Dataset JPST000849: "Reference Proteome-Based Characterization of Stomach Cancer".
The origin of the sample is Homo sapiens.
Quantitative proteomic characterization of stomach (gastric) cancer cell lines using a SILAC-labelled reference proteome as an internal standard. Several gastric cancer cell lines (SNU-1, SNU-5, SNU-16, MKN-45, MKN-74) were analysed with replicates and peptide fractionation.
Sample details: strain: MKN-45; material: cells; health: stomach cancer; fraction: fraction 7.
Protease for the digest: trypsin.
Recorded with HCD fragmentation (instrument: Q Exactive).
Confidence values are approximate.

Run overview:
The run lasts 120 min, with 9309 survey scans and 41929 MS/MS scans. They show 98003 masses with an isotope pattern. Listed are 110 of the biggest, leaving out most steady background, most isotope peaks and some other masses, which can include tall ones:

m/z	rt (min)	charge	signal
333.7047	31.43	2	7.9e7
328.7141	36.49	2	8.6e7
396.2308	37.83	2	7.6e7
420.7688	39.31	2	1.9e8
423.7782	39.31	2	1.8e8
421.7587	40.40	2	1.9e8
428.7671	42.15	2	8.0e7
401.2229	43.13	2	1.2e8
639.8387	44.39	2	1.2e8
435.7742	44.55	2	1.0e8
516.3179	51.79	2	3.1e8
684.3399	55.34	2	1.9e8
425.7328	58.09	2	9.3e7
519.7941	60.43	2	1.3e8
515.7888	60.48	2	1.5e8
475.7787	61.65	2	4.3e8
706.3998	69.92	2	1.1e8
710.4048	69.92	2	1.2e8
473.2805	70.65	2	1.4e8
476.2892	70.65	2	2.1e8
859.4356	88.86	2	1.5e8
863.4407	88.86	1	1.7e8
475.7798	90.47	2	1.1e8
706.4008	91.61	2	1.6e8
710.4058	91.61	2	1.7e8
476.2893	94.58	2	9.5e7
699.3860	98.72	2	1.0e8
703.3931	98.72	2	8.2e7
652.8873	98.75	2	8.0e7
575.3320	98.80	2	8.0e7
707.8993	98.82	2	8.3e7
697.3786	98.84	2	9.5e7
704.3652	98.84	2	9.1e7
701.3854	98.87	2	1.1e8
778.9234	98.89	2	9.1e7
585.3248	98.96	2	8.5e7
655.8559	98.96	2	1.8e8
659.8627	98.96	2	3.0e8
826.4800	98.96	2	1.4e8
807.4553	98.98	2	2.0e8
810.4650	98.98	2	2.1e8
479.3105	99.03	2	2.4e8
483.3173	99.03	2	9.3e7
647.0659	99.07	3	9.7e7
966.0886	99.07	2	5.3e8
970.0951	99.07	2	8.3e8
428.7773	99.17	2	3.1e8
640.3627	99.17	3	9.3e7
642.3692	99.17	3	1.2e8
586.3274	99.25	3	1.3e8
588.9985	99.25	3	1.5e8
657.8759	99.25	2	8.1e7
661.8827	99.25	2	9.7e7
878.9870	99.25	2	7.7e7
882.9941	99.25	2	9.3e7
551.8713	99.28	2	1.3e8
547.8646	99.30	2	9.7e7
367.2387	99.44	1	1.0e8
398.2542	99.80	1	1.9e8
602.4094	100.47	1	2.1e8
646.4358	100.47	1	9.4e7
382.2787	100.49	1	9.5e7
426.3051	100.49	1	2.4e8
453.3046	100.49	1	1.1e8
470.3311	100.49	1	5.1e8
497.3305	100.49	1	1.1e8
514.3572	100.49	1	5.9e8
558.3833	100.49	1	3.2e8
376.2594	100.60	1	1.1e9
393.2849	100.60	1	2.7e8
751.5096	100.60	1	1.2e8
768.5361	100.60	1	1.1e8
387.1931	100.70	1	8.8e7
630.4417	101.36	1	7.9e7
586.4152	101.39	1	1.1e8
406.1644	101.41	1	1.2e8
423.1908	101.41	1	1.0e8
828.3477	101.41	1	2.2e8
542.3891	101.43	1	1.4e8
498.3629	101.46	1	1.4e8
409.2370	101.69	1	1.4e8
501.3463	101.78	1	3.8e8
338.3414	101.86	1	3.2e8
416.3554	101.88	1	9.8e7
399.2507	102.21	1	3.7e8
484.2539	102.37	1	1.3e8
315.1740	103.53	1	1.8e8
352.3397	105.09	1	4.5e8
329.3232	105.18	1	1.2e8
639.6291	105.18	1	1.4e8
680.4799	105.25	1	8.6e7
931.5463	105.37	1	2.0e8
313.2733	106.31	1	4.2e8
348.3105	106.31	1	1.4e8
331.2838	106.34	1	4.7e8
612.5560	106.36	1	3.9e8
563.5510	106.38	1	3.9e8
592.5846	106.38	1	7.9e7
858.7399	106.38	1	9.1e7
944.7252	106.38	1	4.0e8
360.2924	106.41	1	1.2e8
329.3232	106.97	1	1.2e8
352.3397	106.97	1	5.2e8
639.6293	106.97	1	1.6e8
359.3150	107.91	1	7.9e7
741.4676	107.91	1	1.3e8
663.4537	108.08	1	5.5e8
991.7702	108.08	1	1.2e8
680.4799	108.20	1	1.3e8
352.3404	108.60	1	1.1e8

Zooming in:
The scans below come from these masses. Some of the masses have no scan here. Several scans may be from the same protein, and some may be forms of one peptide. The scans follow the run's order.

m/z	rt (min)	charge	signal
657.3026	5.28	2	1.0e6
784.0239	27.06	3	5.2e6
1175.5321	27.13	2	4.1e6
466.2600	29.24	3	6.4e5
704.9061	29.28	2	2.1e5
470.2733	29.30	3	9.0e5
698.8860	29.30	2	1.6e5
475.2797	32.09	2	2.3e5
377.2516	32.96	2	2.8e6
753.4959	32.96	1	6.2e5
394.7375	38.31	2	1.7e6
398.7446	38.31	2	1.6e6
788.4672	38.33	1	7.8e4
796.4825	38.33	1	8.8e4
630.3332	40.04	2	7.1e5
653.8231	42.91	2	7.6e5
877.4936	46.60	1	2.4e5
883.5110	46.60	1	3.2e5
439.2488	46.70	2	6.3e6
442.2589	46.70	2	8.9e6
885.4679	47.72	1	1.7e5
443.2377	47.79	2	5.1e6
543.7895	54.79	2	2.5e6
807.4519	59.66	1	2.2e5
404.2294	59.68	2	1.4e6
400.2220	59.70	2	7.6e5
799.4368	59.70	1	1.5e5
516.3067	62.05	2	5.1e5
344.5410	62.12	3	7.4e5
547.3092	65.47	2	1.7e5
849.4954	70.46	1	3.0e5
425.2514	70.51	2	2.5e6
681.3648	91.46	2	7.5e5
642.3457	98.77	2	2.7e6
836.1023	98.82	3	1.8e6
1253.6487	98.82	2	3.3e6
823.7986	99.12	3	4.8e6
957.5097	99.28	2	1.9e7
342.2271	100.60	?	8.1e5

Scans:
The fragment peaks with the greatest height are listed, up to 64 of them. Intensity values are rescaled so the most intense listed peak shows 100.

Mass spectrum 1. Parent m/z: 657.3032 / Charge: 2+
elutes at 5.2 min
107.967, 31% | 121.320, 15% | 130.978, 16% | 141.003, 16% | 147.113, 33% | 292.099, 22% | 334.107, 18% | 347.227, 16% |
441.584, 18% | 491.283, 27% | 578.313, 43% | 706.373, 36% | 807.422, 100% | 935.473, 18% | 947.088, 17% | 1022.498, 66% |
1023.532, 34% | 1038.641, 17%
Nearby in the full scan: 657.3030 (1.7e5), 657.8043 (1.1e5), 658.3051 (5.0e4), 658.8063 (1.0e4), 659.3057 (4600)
Explained peaks:
ion	m/z
y1 +K	147.113
y3 +TV	347.227
y5 +GS	491.283
y6 +S	578.313
y7 +Q	706.373
y8 +T	807.422
y9 +Q	935.473
y10 +S	1022.498
b3 +GSM[Oxidation]	292.099
Proposed peptide: GSM[Oxidation]SQTQSGSTVK (prob. 0.99)

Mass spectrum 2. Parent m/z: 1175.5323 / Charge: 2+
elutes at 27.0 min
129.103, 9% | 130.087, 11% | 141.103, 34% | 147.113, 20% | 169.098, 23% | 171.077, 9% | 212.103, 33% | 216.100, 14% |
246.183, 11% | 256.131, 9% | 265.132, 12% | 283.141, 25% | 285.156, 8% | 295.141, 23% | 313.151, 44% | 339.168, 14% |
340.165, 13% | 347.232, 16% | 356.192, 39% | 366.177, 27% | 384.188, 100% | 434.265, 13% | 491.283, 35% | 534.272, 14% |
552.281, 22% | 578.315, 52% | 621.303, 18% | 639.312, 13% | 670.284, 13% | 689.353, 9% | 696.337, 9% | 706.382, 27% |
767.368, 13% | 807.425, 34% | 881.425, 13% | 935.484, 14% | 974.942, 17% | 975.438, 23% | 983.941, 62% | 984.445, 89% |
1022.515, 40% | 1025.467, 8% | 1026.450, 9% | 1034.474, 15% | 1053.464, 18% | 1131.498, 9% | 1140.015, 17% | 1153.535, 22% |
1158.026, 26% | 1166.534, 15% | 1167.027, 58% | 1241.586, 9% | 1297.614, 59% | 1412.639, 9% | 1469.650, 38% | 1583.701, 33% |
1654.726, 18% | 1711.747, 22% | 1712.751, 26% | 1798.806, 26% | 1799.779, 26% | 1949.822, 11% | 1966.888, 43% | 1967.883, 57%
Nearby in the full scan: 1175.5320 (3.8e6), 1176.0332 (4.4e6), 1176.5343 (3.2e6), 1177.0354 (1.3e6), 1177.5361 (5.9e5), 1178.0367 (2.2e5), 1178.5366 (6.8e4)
Against scan 1, this peptide measures about 1036.46 Da heavier. Recurring here: that scan's y1, y3, y5, y6, y7, y8, y9 and y10.
Explained peaks:
ion	m/z
y1 +K	147.113
y2 +V	246.183
y3 +T	347.232
y4 +S	434.265
y5 +G	491.283
y6 +S	578.315
y7 +Q	706.382
y8 +T	807.425
y9 +Q	935.484
y10 +S	1022.515
y11 +M	1153.535
y13 +GS	1297.614
y14 +D	1412.639
y15 +G	1469.650
y16 +N	1583.701
y17 +A	1654.726
y18 +G	1711.747
y19 +S	1798.806
y21 +PA	1966.888
y21 2+	983.941
y22 2+ +T	1034.474
y24 2+ +PN	1140.015
b2 +AP	169.098
b3 +N	283.141
b4 +T	384.188
b6 +PA	552.281
b7 +S	639.312
b8 +G	696.337
b9 +A	767.368
b10 +N	881.425
b12 +GD	1053.464
y1-H2O	129.103
y1-NH3	130.087
y7-NH3	689.353
y21-NH3	1949.822
y21-H2O 2+	974.942
y21-NH3 2+	975.438
y22-H2O 2+	1025.467
y24-NH3 2+	1131.498
b3-H2O	265.132
b4-H2O	366.177
b6-H2O	534.272
b7-H2O	621.303
a2	141.103
a4	356.192
precursor-H2O 2+	1166.534
precursor-NH3 2+	1167.027
internal-PN	212.103
internal-NT	216.100
internal-PAS	256.131
internal-PNT-H2O	295.141
internal-PNT	313.151
y21 2+ isotope	984.445
y18 isotope	1712.751
y21 isotope	1967.883
Proposed peptide: APNTPASGANGDGSMSQTQSGSTVK (prob. 0.99)

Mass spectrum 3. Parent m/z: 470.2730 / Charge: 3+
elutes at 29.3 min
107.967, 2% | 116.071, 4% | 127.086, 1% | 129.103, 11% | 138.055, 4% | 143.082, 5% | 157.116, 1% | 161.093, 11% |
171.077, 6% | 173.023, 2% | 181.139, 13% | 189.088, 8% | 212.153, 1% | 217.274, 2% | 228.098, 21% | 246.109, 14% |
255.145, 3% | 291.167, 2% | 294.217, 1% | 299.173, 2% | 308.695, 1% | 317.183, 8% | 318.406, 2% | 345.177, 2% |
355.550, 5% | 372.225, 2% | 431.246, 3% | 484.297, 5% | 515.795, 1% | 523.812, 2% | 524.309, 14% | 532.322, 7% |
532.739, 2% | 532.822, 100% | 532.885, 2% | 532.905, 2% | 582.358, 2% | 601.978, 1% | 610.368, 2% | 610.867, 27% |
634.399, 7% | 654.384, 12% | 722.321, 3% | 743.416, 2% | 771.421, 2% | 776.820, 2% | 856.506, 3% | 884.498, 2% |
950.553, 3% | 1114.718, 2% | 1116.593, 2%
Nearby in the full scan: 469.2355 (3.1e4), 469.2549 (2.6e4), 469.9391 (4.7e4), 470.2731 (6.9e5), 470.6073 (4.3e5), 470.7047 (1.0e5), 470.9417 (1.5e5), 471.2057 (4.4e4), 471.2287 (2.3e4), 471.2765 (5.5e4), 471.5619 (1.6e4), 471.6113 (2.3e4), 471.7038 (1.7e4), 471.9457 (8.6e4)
Explained peaks:
ion	m/z
y1 +R[Label:13C(6)]	181.139
y6	634.399
y9 2+ +GNR[Label:13C(6)]	484.297
y10 2+ +P	532.822
y11 2+ +V	582.358
y12 2+ +G	610.867
y13 2+ +S	654.384
b2 +TS	189.088
b3 +G	246.109
b4 +V	345.177
y6-H2O 2+	308.695
y9-NH3	950.553
y10-H2O 2+	523.812
y10-NH3 2+	524.309
b2-H2O	171.077
b3-H2O	228.098
a2	161.093
a4	317.183
internal-PGNR[Label:13C(6)]	431.246
Proposed peptide: TSGVPGNR[Label:13C(6)]PGSVIR[Label:13C(6)] (prob. 0.99)

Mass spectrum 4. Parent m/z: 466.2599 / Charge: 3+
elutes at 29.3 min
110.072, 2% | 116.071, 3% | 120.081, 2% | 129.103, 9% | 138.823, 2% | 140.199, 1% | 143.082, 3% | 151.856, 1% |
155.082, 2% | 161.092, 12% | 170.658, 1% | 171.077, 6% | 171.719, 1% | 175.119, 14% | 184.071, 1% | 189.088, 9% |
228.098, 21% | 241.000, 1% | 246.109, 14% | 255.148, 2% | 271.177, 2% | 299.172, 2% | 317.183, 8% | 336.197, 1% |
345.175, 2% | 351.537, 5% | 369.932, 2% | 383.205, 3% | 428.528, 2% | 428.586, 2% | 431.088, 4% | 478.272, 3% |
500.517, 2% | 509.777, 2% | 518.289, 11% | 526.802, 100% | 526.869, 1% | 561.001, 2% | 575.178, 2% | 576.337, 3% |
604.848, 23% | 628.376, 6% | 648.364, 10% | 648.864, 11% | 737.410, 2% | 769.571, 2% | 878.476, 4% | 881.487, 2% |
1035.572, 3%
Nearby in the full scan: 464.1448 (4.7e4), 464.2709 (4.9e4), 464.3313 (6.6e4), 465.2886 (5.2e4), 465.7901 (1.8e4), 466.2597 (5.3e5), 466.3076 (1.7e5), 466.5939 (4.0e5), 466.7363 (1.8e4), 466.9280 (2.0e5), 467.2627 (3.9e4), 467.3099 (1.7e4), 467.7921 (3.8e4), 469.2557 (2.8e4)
Relative to scan 3, the neutral mass is about 12.04 Da lighter. The peaks in common include that scan's b2, b3 and b4. Moved by the same mass, divided by the ion's charge: that scan's y9 2+ to 478.272, y10 2+ to 526.802, y11 2+ to 576.337, y12 2+ to 604.848, y13 2+ to 648.364.
Explained peaks:
ion	m/z
y1 +R	175.119
y6	628.376
y9 2+ +GNR	478.272
y10 2+ +P	526.802
y11 2+ +V	576.337
y12 2+ +G	604.848
y13 2+ +S	648.364
b2 +TS	189.088
b3 +G	246.109
b4 +V	345.175
y2-NH3	271.177
y10-NH3	1035.572
y10-NH3 2+	518.289
b2-H2O	171.077
b3-H2O	228.098
a2	161.092
a4	317.183
internal-PG	155.082
y13 2+ isotope	648.864
Proposed peptide: TSGVPGNRPGSVIR (prob. 0.99)

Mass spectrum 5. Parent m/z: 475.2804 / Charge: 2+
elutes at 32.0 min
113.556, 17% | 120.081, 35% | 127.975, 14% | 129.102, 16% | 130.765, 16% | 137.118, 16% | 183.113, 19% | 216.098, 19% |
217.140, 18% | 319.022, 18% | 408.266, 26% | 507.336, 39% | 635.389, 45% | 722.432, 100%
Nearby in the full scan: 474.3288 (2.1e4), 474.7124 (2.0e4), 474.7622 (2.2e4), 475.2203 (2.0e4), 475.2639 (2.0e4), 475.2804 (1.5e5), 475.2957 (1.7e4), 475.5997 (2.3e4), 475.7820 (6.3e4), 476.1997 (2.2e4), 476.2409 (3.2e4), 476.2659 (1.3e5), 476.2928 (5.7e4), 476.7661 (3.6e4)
Explained peaks:
ion	m/z
y3 +LNR[Label:13C(6)]	408.266
y4 +V	507.336
y5 +Q	635.389
y6 +S	722.432
internal-SQ	216.098
Proposed peptide: AGVSQVLNR[Label:13C(6)] (prob. 0.99)

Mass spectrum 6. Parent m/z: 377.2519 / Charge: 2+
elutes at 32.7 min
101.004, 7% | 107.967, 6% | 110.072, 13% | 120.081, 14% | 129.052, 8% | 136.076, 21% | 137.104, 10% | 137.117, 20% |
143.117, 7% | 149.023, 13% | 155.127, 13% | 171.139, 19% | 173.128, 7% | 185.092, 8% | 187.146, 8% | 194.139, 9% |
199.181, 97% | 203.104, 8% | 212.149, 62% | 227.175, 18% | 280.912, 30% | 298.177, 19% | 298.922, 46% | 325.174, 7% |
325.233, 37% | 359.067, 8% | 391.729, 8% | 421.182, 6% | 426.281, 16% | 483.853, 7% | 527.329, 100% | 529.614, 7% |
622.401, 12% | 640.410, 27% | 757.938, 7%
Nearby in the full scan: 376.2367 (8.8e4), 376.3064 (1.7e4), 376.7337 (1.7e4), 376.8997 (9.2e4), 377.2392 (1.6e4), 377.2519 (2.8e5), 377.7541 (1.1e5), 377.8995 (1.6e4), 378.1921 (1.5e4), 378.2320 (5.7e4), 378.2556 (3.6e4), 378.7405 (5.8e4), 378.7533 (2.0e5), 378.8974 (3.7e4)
Explained peaks:
ion	m/z
y1 +K[Label:13C(6)15N(2)]	155.127
y2 +G	212.149
y3 +I	325.233
y4 +T	426.281
y5 +T	527.329
y6 +L	640.410
b2 +LL	227.175
y1-H2O	137.117
y2-H2O	194.139
y6-H2O	622.401
a2	199.181
internal-TT-H2O	185.092
internal-TT	203.104
Proposed peptide: LLTTIGK[Label:13C(6)15N(2)] (prob. 0.98)

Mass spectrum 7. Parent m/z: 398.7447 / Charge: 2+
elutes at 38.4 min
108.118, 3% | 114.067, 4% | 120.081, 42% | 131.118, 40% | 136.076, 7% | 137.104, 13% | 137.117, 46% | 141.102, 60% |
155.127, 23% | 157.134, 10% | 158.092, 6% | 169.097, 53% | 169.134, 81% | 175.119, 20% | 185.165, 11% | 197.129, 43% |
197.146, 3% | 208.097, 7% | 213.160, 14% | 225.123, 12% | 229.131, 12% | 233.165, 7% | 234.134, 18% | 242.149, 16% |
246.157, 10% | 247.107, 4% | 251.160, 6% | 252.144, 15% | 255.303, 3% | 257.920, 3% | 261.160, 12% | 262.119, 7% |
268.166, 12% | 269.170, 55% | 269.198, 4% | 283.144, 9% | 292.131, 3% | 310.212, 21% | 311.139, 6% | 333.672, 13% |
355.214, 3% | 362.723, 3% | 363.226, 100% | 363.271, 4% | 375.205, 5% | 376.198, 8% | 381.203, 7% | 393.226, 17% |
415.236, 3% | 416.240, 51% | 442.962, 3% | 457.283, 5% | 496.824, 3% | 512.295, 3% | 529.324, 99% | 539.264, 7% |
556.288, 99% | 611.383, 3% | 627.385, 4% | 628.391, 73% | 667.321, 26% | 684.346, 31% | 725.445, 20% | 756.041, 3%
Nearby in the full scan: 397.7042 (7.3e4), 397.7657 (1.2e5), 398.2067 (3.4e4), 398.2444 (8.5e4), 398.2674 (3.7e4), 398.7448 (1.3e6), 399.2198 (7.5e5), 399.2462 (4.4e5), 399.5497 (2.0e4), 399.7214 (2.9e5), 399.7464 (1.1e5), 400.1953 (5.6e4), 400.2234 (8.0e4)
Explained peaks:
ion	m/z
y1 +K[Label:13C(6)15N(2)]	155.127
y2 +N	269.170
y3 +F	416.240
y4 +L	529.324
y5 +V	628.391
y6 +P	725.445
y6 2+	363.226
b2 +AP	169.097
b3 +V	268.166
y1-H2O	137.117
y2-H2O	251.160
y2-NH3	252.144
y4-NH3	512.295
a2	141.102
internal-PV-CO	169.134
internal-VL-CO	185.165
internal-PV	197.129
internal-VL	213.160
internal-LF-CO	233.165
internal-LF	261.160
internal-FN	262.119
internal-PVL	310.212
internal-LFN	375.205
internal-PVLF	457.283
immonium F	120.081
Proposed peptide: APVLFNK[Label:13C(6)15N(2)] (prob. 0.99)

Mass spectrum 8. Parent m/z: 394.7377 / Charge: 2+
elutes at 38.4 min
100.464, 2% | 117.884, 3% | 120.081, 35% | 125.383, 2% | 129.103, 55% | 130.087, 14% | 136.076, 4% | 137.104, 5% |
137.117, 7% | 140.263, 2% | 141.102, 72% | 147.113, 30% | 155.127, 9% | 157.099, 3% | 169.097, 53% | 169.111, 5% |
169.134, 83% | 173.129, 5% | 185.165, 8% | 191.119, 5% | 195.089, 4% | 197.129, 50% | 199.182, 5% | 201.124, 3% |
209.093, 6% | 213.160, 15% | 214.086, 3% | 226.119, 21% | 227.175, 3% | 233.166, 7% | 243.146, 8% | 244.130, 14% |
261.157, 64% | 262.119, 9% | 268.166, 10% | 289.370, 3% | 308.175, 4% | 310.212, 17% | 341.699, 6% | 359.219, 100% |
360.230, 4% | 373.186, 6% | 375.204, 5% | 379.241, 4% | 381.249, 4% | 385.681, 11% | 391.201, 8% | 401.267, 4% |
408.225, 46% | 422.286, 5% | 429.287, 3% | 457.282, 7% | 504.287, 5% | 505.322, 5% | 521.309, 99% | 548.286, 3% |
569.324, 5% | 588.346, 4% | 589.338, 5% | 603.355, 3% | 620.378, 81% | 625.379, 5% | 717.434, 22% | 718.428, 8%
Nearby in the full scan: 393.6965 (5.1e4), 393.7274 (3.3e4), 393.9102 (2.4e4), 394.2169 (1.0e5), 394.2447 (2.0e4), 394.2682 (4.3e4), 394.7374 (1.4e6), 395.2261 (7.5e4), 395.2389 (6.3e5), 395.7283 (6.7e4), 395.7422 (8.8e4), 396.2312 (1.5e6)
Against scan 7, the neutral mass is about 8.01 Da lighter. Recurring here: that scan's b2 and b3. Moved by the same mass: scan 7's y1 to 147.113, y2 to 261.157, y3 to 408.225, y4 to 521.309, y5 to 620.378.
Explained peaks:
ion	m/z
y1 +K	147.113
y2 +N	261.157
y3 +F	408.225
y4 +L	521.309
y5 +V	620.378
y6 +P	717.434
y6 2+	359.219
b2 +AP	169.097
b3 +V	268.166
b4 +L	381.249
y1-H2O	129.103
y1-NH3	130.087
y2-H2O	243.146
y2-NH3	244.130
y3-NH3	391.201
y4-NH3	504.287
y5-NH3	603.355
a2	141.102
internal-PV-CO	169.134
internal-VL-CO	185.165
internal-PV	197.129
internal-VL	213.160
internal-FN	262.119
internal-PVL	310.212
internal-VLF	360.230
internal-LFN	375.204
internal-PVLF	457.282
immonium F	120.081
Proposed peptide: APVLFNK (prob. 0.99)

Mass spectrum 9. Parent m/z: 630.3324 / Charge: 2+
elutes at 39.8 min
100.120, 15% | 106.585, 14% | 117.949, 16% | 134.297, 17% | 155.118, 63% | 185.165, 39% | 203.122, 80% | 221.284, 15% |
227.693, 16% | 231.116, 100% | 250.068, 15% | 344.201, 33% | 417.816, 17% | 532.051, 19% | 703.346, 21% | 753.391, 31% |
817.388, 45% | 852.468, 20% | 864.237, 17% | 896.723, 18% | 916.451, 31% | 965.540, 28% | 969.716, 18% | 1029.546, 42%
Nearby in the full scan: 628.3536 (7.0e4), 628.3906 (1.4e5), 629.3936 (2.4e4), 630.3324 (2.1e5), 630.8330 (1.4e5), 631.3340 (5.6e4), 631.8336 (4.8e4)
Explained peaks:
ion	m/z
y6	703.346
y7 +N	817.388
y8 +V	916.451
y9 +L	1029.546
b2 +VM	231.116
b3 +L	344.201
y7-CH4SO	753.391
y9-CH4SO	965.540
a2	203.122
Proposed peptide: VMLVNSM[Oxidation]NTVK[Label:13C(6)15N(2)] (prob. 0.75) / anything else (prob. 0.25)

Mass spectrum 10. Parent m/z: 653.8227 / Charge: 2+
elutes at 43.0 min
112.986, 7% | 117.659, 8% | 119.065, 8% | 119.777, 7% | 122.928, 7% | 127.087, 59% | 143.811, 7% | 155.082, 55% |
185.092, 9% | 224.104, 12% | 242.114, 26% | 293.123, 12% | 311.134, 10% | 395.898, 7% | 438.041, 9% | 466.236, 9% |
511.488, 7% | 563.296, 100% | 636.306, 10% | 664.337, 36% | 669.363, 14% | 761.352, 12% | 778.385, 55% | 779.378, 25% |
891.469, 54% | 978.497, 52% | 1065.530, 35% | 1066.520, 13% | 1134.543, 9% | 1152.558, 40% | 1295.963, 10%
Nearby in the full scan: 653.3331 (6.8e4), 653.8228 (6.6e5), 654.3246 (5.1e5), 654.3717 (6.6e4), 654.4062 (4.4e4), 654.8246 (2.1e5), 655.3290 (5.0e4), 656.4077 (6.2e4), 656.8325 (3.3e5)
Explained peaks:
ion	m/z
y4	466.236
y5 +P	563.296
y6 +T	664.337
y7 +N	778.385
y8 +L	891.469
y9 +S	978.497
y10 +S	1065.530
y11 +S	1152.558
b2 +GP	155.082
b3 +S	242.114
y7-NH3	761.352
y11-H2O	1134.543
b3-H2O	224.104
b4-H2O	311.134
a2	127.087
internal-PS	185.092
Proposed peptide: GPSSSLNTPGSFR (prob. 0.99)

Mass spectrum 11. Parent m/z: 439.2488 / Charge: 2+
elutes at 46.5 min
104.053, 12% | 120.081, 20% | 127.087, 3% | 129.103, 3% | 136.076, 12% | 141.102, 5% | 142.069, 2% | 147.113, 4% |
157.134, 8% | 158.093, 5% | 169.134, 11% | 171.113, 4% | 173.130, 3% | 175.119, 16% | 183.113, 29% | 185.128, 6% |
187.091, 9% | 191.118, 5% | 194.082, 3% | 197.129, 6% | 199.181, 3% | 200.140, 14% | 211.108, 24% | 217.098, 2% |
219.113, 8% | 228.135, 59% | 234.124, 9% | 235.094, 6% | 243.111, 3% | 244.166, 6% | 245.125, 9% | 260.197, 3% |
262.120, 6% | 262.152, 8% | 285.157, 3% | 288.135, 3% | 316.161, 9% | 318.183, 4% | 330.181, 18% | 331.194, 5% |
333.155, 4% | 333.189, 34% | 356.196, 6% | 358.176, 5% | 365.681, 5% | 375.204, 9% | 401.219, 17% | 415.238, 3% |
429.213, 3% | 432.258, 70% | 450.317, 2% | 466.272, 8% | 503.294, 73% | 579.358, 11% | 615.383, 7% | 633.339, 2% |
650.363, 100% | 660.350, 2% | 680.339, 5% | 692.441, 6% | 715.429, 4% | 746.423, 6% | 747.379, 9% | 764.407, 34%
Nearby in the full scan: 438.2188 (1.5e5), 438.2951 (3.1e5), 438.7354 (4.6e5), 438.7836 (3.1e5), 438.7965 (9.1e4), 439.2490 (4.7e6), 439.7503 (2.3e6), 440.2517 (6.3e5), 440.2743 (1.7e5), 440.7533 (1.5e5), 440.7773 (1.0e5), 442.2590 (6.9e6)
Explained peaks:
ion	m/z
y1 +R	175.119
y2 +S	262.152
y3 +A	333.189
y4 +V	432.258
y5 +A	503.294
y6 +F	650.363
y7 +N	764.407
b2 +LN	228.135
b3 +F	375.204
y1-NH3	158.093
y2-NH3	245.125
y3-NH3	316.161
y6-NH3	633.339
y7-NH3	747.379
b2-NH3	211.108
b3-NH3	358.176
b4-NH3	429.213
a2	200.140
internal-AV	171.113
internal-FA-CO	191.118
internal-FA	219.113
internal-NF-CO	234.124
internal-NF	262.120
internal-FAV	318.183
internal-NFA	333.155
immonium F	120.081
Proposed peptide: LNFAVASR (prob. 0.99)

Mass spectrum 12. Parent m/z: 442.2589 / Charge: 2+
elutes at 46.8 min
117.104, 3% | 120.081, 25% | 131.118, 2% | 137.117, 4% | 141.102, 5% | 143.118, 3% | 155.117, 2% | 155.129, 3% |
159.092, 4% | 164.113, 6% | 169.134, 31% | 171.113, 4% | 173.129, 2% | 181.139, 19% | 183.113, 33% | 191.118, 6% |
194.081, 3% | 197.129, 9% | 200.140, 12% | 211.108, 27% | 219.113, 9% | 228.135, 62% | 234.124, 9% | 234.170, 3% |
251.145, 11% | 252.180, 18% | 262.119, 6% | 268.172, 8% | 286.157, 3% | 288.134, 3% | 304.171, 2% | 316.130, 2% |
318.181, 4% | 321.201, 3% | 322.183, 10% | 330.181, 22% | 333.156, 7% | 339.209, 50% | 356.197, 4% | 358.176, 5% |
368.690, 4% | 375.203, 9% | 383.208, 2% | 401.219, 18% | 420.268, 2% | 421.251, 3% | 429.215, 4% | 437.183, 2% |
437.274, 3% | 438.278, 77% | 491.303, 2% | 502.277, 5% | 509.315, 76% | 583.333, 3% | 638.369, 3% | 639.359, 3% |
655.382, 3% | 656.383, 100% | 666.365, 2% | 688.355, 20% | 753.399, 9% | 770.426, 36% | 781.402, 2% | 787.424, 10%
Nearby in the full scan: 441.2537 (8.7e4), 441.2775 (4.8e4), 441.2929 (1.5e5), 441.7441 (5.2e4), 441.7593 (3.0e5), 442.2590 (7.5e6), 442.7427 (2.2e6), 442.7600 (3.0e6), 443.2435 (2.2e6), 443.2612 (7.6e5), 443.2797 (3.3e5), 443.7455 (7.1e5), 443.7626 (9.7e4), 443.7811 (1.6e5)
Relative to scan 11, the neutral mass is about 6.02 Da heavier. Shared peaks include scan 11's b2 and b3. Moved by the same mass: that scan's y1 to 181.139, y2 to 268.172, y3 to 339.209, y4 to 438.278, y5 to 509.315.
Explained peaks:
ion	m/z
y1 +R[Label:13C(6)]	181.139
y2 +S	268.172
y3 +A	339.209
y4 +V	438.278
y5 +A	509.315
y6 +F	656.383
y7 +N	770.426
b2 +LN	228.135
b3 +F	375.203
y1-NH3	164.113
y2-NH3	251.145
y3-H2O	321.201
y3-NH3	322.183
y4-H2O	420.268
y4-NH3	421.251
y5-H2O	491.303
y6-H2O	638.369
y6-NH3	639.359
y7-NH3	753.399
b2-NH3	211.108
b3-NH3	358.176
b4-NH3	429.215
a2	200.140
internal-AV-CO	143.118
internal-AV	171.113
internal-FA-CO	191.118
internal-FA	219.113
internal-NF-CO	234.124
internal-NF	262.119
internal-FAV	318.181
internal-NFA	333.156
immonium F	120.081
Proposed peptide: LNFAVASR[Label:13C(6)] (prob. 0.99)

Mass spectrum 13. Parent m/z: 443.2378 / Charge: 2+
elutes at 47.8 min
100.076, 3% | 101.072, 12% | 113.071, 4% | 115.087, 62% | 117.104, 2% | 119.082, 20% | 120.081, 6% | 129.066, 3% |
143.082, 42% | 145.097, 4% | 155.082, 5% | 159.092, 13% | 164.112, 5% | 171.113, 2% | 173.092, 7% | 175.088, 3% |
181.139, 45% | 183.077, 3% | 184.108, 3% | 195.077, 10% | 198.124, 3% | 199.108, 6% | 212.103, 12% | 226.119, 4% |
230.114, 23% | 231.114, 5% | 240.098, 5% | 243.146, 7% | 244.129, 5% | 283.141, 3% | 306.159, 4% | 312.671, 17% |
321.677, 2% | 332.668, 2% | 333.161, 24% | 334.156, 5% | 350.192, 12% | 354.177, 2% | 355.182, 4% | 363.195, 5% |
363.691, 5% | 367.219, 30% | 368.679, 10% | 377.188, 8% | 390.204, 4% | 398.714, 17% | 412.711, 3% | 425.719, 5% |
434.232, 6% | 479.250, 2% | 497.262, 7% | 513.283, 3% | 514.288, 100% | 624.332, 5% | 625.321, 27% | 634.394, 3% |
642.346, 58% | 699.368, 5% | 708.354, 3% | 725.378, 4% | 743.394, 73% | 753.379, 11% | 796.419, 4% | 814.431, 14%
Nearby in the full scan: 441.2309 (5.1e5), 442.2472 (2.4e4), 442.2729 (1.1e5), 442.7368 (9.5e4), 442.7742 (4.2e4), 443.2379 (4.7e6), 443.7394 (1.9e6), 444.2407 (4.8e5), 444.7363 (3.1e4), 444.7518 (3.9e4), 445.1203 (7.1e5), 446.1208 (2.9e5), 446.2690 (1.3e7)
Explained peaks:
ion	m/z
y1 +R[Label:13C(6)]	181.139
y2 +W	367.219
y3 +F	514.288
y4 +Q	642.346
y4 2+	321.677
y5 +T	743.394
y6 +A	814.431
b2 +AA	143.082
b3 +T	244.129
y1-NH3	164.112
y2-NH3	350.192
y3-NH3	497.262
y4-H2O	624.332
y4-NH3	625.321
y5-H2O	725.378
y5-H2O 2+	363.195
y5-NH3 2+	363.691
y6-H2O	796.419
y6-H2O 2+	398.714
b3-H2O	226.119
b4-H2O	354.177
a2	115.087
precursor-H2O 2+	434.232
internal-AT-CO	145.097
internal-AT-H2O	155.082
internal-AT	173.092
internal-TQ-H2O	212.103
internal-TQ	230.114
internal-FW-CO	306.159
internal-FW	334.156
immonium Q	101.072
immonium F	120.081
immonium W	159.092
Proposed peptide: AATQFWR[Label:13C(6)] (prob. 0.99)

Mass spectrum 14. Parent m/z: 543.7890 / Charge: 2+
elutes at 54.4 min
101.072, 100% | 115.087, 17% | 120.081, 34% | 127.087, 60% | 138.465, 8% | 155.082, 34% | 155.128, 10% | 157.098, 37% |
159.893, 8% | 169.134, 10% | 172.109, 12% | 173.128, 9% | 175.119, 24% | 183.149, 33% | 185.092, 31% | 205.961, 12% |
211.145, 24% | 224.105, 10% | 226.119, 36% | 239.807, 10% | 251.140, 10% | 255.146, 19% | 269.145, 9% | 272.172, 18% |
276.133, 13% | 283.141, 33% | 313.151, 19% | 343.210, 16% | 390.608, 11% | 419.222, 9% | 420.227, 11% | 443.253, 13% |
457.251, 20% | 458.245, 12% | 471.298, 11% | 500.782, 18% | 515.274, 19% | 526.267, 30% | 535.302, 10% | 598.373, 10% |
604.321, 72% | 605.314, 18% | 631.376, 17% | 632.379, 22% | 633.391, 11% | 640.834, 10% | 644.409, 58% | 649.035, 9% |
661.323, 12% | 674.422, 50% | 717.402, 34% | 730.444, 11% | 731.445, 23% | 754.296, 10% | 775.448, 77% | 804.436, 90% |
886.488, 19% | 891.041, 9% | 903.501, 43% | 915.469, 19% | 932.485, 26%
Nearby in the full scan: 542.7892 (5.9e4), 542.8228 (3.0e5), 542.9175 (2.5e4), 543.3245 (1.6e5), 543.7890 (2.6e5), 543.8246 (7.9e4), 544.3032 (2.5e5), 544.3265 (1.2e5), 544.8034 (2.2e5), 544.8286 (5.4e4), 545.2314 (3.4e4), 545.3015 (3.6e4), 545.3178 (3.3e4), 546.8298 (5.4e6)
Explained peaks:
ion	m/z
y1 +R	175.119
y2 +P	272.172
y3 +A	343.210
y4 +N	457.251
y5 +F	604.321
y6 +L	717.402
y7 +S	804.436
y8 +Q	932.485
y9 2+ +P	515.274
b2 +GP	155.082
b3 +Q	283.141
y8-NH3	915.469
a2	127.087
a3	255.146
internal-PQS	313.151
immonium Q	101.072
immonium F	120.081
Proposed peptide: GPQSLFNAPR (prob. 0.99)

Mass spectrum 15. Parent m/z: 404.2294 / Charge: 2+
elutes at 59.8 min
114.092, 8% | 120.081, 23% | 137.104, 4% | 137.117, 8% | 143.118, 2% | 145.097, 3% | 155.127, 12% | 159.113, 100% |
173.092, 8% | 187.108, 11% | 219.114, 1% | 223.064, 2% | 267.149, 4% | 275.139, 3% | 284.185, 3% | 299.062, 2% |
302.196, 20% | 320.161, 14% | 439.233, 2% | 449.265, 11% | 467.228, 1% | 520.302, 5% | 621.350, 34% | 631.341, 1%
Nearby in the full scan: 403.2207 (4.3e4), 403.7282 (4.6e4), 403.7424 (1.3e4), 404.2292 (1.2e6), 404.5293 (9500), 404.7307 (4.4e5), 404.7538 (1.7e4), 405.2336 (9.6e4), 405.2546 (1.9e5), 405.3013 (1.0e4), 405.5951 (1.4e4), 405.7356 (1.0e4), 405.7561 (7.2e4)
Explained peaks:
ion	m/z
y1 +K[Label:13C(6)15N(2)]	155.127
y2 +F	302.196
y3 +F	449.265
y4 +A	520.302
y5 +T	621.350
b2 +SV	187.108
y1-H2O	137.117
y2-H2O	284.185
a2	159.113
internal-TA-CO	145.097
internal-TA	173.092
internal-AF	219.114
internal-TAF	320.161
internal-TAFF	467.228
immonium F	120.081
Proposed peptide: SVTAFFK[Label:13C(6)15N(2)] (prob. 0.99)

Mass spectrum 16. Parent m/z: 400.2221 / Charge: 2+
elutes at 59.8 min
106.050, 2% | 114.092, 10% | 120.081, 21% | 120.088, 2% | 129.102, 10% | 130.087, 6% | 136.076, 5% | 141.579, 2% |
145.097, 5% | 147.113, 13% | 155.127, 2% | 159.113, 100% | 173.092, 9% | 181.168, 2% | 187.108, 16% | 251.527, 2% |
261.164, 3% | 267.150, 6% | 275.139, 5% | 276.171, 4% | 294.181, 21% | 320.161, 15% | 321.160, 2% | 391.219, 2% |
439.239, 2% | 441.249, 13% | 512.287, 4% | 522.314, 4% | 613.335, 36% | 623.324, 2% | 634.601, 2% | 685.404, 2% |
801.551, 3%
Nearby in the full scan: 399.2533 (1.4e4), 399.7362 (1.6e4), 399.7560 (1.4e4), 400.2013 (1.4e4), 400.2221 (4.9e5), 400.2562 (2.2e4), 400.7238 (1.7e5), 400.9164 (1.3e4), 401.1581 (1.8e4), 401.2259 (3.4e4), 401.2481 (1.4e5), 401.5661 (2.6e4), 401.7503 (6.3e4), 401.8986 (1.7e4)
Compared with scan 15, this peptide measures about 8.01 Da lighter. Shared peaks include that scan's b2. Moved by the same mass: that scan's y1 to 147.113, y2 to 294.181, y3 to 441.249, y4 to 512.287, y5 to 613.335.
Explained peaks:
ion	m/z
y1 +K	147.113
y2 +F	294.181
y3 +F	441.249
y4 +A	512.287
y5 +T	613.335
b2 +SV	187.108
y1-H2O	129.102
y1-NH3	130.087
y2-H2O	276.171
a2	159.113
precursor-H2O 2+	391.219
internal-TA-CO	145.097
internal-TA	173.092
internal-TAF	320.161
immonium F	120.081
Proposed peptide: SVTAFFK (prob. 0.98)

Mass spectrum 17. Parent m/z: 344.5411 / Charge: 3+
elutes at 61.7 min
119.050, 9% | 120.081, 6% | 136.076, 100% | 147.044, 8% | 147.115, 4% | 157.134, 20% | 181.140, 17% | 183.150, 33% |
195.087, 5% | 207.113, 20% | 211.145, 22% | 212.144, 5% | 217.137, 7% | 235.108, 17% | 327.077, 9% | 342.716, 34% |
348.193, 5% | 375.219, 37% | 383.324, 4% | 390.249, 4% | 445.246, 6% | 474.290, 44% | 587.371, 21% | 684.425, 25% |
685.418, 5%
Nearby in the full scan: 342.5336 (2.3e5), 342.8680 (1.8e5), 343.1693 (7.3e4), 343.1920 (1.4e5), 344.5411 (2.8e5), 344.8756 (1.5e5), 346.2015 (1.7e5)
Explained peaks:
ion	m/z
y1 +R[Label:13C(6)]	181.140
y3 +GH	375.219
y4 +V	474.290
y5 +L	587.371
y6 +P	684.425
y6 2+	342.716
b2 +YA	235.108
b3 +L	348.193
b4 +P	445.246
a2	207.113
internal-LP-CO	183.150
internal-GH	195.087
internal-LP	211.145
immonium Y	136.076
Proposed peptide: YALPLVGHR[Label:13C(6)] (prob. 0.99)

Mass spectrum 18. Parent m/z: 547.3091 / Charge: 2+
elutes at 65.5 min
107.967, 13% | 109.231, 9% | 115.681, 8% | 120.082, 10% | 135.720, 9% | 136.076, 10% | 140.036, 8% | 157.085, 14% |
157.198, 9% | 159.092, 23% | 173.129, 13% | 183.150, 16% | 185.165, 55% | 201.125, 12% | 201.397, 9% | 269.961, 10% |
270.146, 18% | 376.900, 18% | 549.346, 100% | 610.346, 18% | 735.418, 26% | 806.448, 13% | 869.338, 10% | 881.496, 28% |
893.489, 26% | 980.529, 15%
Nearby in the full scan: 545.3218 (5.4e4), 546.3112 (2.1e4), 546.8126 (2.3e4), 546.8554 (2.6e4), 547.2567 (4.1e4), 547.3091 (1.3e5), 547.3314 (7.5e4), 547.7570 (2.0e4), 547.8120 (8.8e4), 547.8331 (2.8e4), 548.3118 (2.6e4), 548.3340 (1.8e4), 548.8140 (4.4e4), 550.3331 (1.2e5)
Explained peaks:
ion	m/z
y5	549.346
y6 +W	735.418
y7 +A	806.448
y8 +S	893.489
y9 +S	980.529
b2 +LS	201.125
b3-H2O	270.146
a2	173.129
immonium W	159.092
Proposed peptide: LSSAWPGTLR[Label:13C(6)] (prob. 0.99)

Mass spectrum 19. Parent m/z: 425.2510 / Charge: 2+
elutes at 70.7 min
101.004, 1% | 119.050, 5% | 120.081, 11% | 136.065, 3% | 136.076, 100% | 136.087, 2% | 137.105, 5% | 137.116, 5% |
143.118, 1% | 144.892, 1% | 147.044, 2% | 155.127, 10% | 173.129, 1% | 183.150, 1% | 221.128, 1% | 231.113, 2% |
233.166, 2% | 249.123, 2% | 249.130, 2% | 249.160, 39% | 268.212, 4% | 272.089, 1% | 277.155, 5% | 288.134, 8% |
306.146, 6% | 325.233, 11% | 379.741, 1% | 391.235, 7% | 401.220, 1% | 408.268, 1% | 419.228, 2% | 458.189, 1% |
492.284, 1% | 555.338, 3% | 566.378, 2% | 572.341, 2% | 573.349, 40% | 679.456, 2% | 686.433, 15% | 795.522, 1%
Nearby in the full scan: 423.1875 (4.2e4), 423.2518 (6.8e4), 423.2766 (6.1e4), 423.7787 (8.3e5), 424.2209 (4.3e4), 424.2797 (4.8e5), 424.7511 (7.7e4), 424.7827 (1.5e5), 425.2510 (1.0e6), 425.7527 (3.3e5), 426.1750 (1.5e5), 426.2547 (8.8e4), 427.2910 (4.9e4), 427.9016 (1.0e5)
Explained peaks:
ion	m/z
y1 +K[Label:13C(6)15N(2)]	155.127
y2 +L	268.212
y3 +G	325.233
y5 +FT	573.349
y6 +L	686.433
b2 +YL	277.155
y1-H2O	137.116
y4-H2O	408.268
y5-H2O	555.338
a2	249.160
internal-FT-CO	221.128
internal-FT-H2O	231.113
internal-FT	249.123
internal-FTG-H2O	288.134
internal-FTG	306.146
internal-LFTG	419.228
immonium F	120.081
immonium Y	136.076
Proposed peptide: YLFTGLK[Label:13C(6)15N(2)] (prob. 0.99)

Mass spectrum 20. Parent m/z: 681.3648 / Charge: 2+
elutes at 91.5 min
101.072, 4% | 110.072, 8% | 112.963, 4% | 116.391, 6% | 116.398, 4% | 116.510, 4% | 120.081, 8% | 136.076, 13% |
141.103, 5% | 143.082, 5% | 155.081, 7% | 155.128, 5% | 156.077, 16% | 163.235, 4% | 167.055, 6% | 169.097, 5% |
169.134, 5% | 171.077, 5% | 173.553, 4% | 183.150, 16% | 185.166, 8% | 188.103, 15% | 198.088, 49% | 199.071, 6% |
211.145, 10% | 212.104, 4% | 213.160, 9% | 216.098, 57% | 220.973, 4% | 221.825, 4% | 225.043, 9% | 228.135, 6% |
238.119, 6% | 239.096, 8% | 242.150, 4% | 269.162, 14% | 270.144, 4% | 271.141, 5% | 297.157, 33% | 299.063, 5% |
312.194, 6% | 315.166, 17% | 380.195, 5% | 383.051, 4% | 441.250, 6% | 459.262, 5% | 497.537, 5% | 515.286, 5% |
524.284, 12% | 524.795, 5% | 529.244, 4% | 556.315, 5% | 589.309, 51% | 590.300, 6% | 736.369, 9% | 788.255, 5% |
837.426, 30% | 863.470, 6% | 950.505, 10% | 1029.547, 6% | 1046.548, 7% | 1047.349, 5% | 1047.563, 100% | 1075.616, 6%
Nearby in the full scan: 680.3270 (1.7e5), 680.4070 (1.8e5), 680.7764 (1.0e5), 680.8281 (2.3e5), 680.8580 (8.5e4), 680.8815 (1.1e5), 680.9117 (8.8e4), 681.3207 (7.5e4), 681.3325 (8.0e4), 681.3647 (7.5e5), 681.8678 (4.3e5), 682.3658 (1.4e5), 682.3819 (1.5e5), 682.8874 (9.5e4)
Explained peaks:
ion	m/z
y1 +K[Label:13C(6)15N(2)]	155.128
y5	589.309
y6 +F	736.369
y7 +T	837.426
y8 +I	950.505
y9 +P	1047.563
y9 2+	524.284
b2 +NT	216.098
b3 +V	315.166
y9-H2O	1029.547
b2-H2O	198.088
b2-NH3	199.071
b3-H2O	297.157
a2	188.103
internal-PI-CO	183.150
internal-PI	211.145
internal-PIT	312.194
internal-PITF	459.262
internal-PITFP	556.315
immonium F	120.081
immonium Y	136.076
Proposed peptide: NTVPITFPSSYK[Label:13C(6)15N(2)] (prob. 0.99)

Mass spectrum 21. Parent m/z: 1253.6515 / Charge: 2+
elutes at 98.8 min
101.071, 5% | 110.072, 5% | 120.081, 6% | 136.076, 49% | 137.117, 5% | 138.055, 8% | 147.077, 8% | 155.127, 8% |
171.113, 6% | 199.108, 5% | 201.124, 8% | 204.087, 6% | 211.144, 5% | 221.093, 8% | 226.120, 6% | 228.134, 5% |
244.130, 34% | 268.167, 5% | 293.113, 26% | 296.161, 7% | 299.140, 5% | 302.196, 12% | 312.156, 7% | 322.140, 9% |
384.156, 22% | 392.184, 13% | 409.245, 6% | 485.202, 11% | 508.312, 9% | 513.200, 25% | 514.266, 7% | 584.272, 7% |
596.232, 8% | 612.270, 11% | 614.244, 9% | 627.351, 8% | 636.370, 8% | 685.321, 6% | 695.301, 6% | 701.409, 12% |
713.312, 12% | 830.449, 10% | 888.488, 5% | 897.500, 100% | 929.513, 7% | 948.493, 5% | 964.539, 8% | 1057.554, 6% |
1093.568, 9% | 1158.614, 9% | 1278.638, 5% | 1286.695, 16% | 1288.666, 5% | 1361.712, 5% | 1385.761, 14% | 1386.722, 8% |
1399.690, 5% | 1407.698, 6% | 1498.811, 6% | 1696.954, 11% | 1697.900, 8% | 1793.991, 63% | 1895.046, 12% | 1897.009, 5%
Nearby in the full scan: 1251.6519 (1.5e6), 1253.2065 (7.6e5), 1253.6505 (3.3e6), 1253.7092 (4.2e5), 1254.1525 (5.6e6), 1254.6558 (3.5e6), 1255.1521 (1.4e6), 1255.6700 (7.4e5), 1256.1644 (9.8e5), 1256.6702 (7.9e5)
Explained peaks:
ion	m/z
y1 +K[Label:13C(6)15N(2)]	155.127
y2 +F	302.196
y7	701.409
y8 +E	830.449
y9 +V	929.513
y11 +TQ	1158.614
y12 +Q	1286.695
y13 +V	1385.761
y14 +L	1498.811
y16 +PT	1696.954
y17 +P	1793.991
y17 2+	897.500
y18 +T	1895.046
b2 +GY	221.093
b3 +Y	384.156
b4 +E	513.200
b5 +V	612.270
b6 +T	713.312
y1-H2O	137.117
y6-NH3	627.351
y17-H2O 2+	888.488
b6-H2O	695.301
a4	485.202
a5	584.272
a6	685.321
internal-TP-CO	171.113
internal-TP	199.108
internal-VT	201.124
internal-VQ	228.134
internal-YE	293.113
internal-TPP	296.161
internal-YEV	392.184
internal-PPTL	409.245
internal-PPTLV	508.312
internal-PPTLVQ	636.370
immonium Q	101.071
immonium F	120.081
immonium Y	136.076
Proposed peptide: GYYEVTPPTLVQTQVEGGATLFK[Label:13C(6)15N(2)] (prob. 0.99)

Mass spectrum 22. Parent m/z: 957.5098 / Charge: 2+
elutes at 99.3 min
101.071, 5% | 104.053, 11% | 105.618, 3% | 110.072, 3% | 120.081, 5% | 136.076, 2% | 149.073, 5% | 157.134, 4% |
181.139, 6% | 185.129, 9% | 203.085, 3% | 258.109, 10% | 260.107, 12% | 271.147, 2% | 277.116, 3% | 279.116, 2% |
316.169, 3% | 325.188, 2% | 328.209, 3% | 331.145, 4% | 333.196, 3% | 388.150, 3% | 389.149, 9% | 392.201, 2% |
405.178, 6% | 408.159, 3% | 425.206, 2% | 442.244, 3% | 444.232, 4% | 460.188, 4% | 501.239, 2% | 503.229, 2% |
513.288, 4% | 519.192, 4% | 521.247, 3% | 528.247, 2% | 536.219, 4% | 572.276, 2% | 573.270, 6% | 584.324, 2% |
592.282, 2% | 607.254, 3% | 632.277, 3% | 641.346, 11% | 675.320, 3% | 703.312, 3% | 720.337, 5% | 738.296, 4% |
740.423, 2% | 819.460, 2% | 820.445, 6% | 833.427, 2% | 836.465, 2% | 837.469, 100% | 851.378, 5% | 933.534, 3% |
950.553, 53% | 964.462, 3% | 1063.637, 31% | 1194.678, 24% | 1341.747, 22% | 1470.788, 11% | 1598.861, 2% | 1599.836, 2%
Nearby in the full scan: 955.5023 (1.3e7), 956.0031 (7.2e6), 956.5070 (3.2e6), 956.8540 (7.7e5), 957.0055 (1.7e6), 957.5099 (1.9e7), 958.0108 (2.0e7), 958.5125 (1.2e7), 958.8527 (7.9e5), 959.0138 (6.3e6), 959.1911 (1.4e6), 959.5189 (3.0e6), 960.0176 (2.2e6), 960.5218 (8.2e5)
Explained peaks:
ion	m/z
y1 +R[Label:13C(6)]	181.139
y2 +F	328.209
y4 +AN	513.288
y5 +A	584.324
y6 +G	641.346
y7 +V	740.423
y8 +P	837.469
y9 +L	950.553
y10 +I	1063.637
y11 +M	1194.678
y12 +F	1341.747
y13 +E	1470.788
y14 +Q	1598.861
b2 +LA	185.129
b3 +M	316.169
b4 +Q	444.232
b5 +E	573.270
b6 +F	720.337
b7 +M	851.378
b8 +I	964.462
y8-NH3	820.445
y9-NH3	933.534
b6-NH3	703.312
a2	157.134
internal-AM	203.085
internal-QE	258.109
internal-MQ	260.107
internal-EF	277.116
internal-FM	279.116
internal-PVGA	325.188
internal-AMQ	331.145
internal-MQE	389.149
internal-FMI	392.201
internal-QEF	405.178
internal-EFM	408.159
internal-AMQE	460.188
internal-EFMI	521.247
internal-MQEF	536.219
immonium Q	101.071
immonium M	104.053
immonium F	120.081
Proposed peptide: LAMQEFMILPVGAANFR[Label:13C(6)] (prob. 0.99)

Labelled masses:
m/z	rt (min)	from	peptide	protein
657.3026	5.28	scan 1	GSM[Oxidation]SQTQSGSTVK	Protease 1 (P15636) of Achromobacter lyticus, a contaminant
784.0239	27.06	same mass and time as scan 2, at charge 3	APNTPASGANGDGSMSQTQSGSTVK	Protease 1 (P15636) of Achromobacter lyticus, a contaminant
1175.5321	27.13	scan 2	APNTPASGANGDGSMSQTQSGSTVK	Protease 1 (P15636) of Achromobacter lyticus, a contaminant
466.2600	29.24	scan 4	TSGVPGNRPGSVIR	SPAG9
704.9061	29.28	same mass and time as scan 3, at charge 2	TSGVPGNR[Label:13C(6)]PGSVIR[Label:13C(6)]	SPAG9
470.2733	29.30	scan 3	TSGVPGNR[Label:13C(6)]PGSVIR[Label:13C(6)]	SPAG9
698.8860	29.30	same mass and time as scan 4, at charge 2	TSGVPGNRPGSVIR	SPAG9
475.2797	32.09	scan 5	AGVSQVLNR[Label:13C(6)]	POLR2B
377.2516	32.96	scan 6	LLTTIGK[Label:13C(6)15N(2)]	EIF4G1 (or a close relative)
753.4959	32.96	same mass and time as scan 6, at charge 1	LLTTIGK[Label:13C(6)15N(2)]	EIF4G1 (or a close relative)
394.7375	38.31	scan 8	APVLFNK	NNT
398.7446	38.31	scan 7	APVLFNK[Label:13C(6)15N(2)]	NNT
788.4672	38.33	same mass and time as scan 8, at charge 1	APVLFNK	NNT
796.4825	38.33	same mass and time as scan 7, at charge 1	APVLFNK[Label:13C(6)15N(2)]	NNT
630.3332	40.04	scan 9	VMLVNSM[Oxidation]NTVK[Label:13C(6)15N(2)] (uncertain)	VCL, if the peptide is right
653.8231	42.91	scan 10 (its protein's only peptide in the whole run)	GPSSSLNTPGSFR	NDE1 (rests on one peptide)
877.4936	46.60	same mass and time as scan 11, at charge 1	LNFAVASR	PDIA3
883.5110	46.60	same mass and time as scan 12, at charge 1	LNFAVASR[Label:13C(6)]	PDIA3
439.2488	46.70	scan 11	LNFAVASR	PDIA3
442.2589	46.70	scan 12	LNFAVASR[Label:13C(6)]	PDIA3
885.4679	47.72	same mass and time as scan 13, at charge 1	AATQFWR[Label:13C(6)]	PDIA4
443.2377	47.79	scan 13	AATQFWR[Label:13C(6)]	PDIA4
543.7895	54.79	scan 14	GPQSLFNAPR	NOP2
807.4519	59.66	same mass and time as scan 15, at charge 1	SVTAFFK[Label:13C(6)15N(2)]	EIF4G1
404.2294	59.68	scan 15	SVTAFFK[Label:13C(6)15N(2)]	EIF4G1
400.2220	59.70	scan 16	SVTAFFK	EIF4G1
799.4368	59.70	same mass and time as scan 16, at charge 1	SVTAFFK	EIF4G1
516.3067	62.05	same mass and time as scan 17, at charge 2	YALPLVGHR[Label:13C(6)]	PDIA4
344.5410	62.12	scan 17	YALPLVGHR[Label:13C(6)]	PDIA4
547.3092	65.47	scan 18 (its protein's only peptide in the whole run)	LSSAWPGTLR[Label:13C(6)]	HSPB8 (rests on one peptide)
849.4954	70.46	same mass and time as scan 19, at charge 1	YLFTGLK[Label:13C(6)15N(2)]	USP14
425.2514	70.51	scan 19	YLFTGLK[Label:13C(6)15N(2)]	USP14
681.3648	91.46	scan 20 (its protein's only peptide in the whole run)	NTVPITFPSSYK[Label:13C(6)15N(2)]	MAGEC1 (rests on one peptide)
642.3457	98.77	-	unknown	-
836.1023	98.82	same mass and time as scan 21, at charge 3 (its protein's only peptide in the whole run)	GYYEVTPPTLVQTQVEGGATLFK[Label:13C(6)15N(2)]	NARS1 (rests on one peptide)
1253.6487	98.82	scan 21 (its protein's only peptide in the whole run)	GYYEVTPPTLVQTQVEGGATLFK[Label:13C(6)15N(2)]	NARS1 (rests on one peptide)
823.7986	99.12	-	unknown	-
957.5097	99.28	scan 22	LAMQEFMILPVGAANFR[Label:13C(6)]	ENO1
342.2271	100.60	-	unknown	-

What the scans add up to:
- Scans 1 and 2: 2 peptides of Protease 1 (P15636, Achromobacter lyticus), a common contaminant. These scans cover residues 287-311 of its 653 residues.
- Scans 6, 15 and 16: 2 peptides of Eukaryotic translation initiation factor 4 gamma 1 (EIF4G1, Q04637). These scans cover residues 938-944 and 1581-1587 of its 1599 residues. 1 of the peptides could also come from a close relative.
- Scans 13 and 17: 2 peptides of Protein disulfide-isomerase A4 (PDIA4, P13667). These scans cover residues 392-400 and 429-435 of its 645 residues.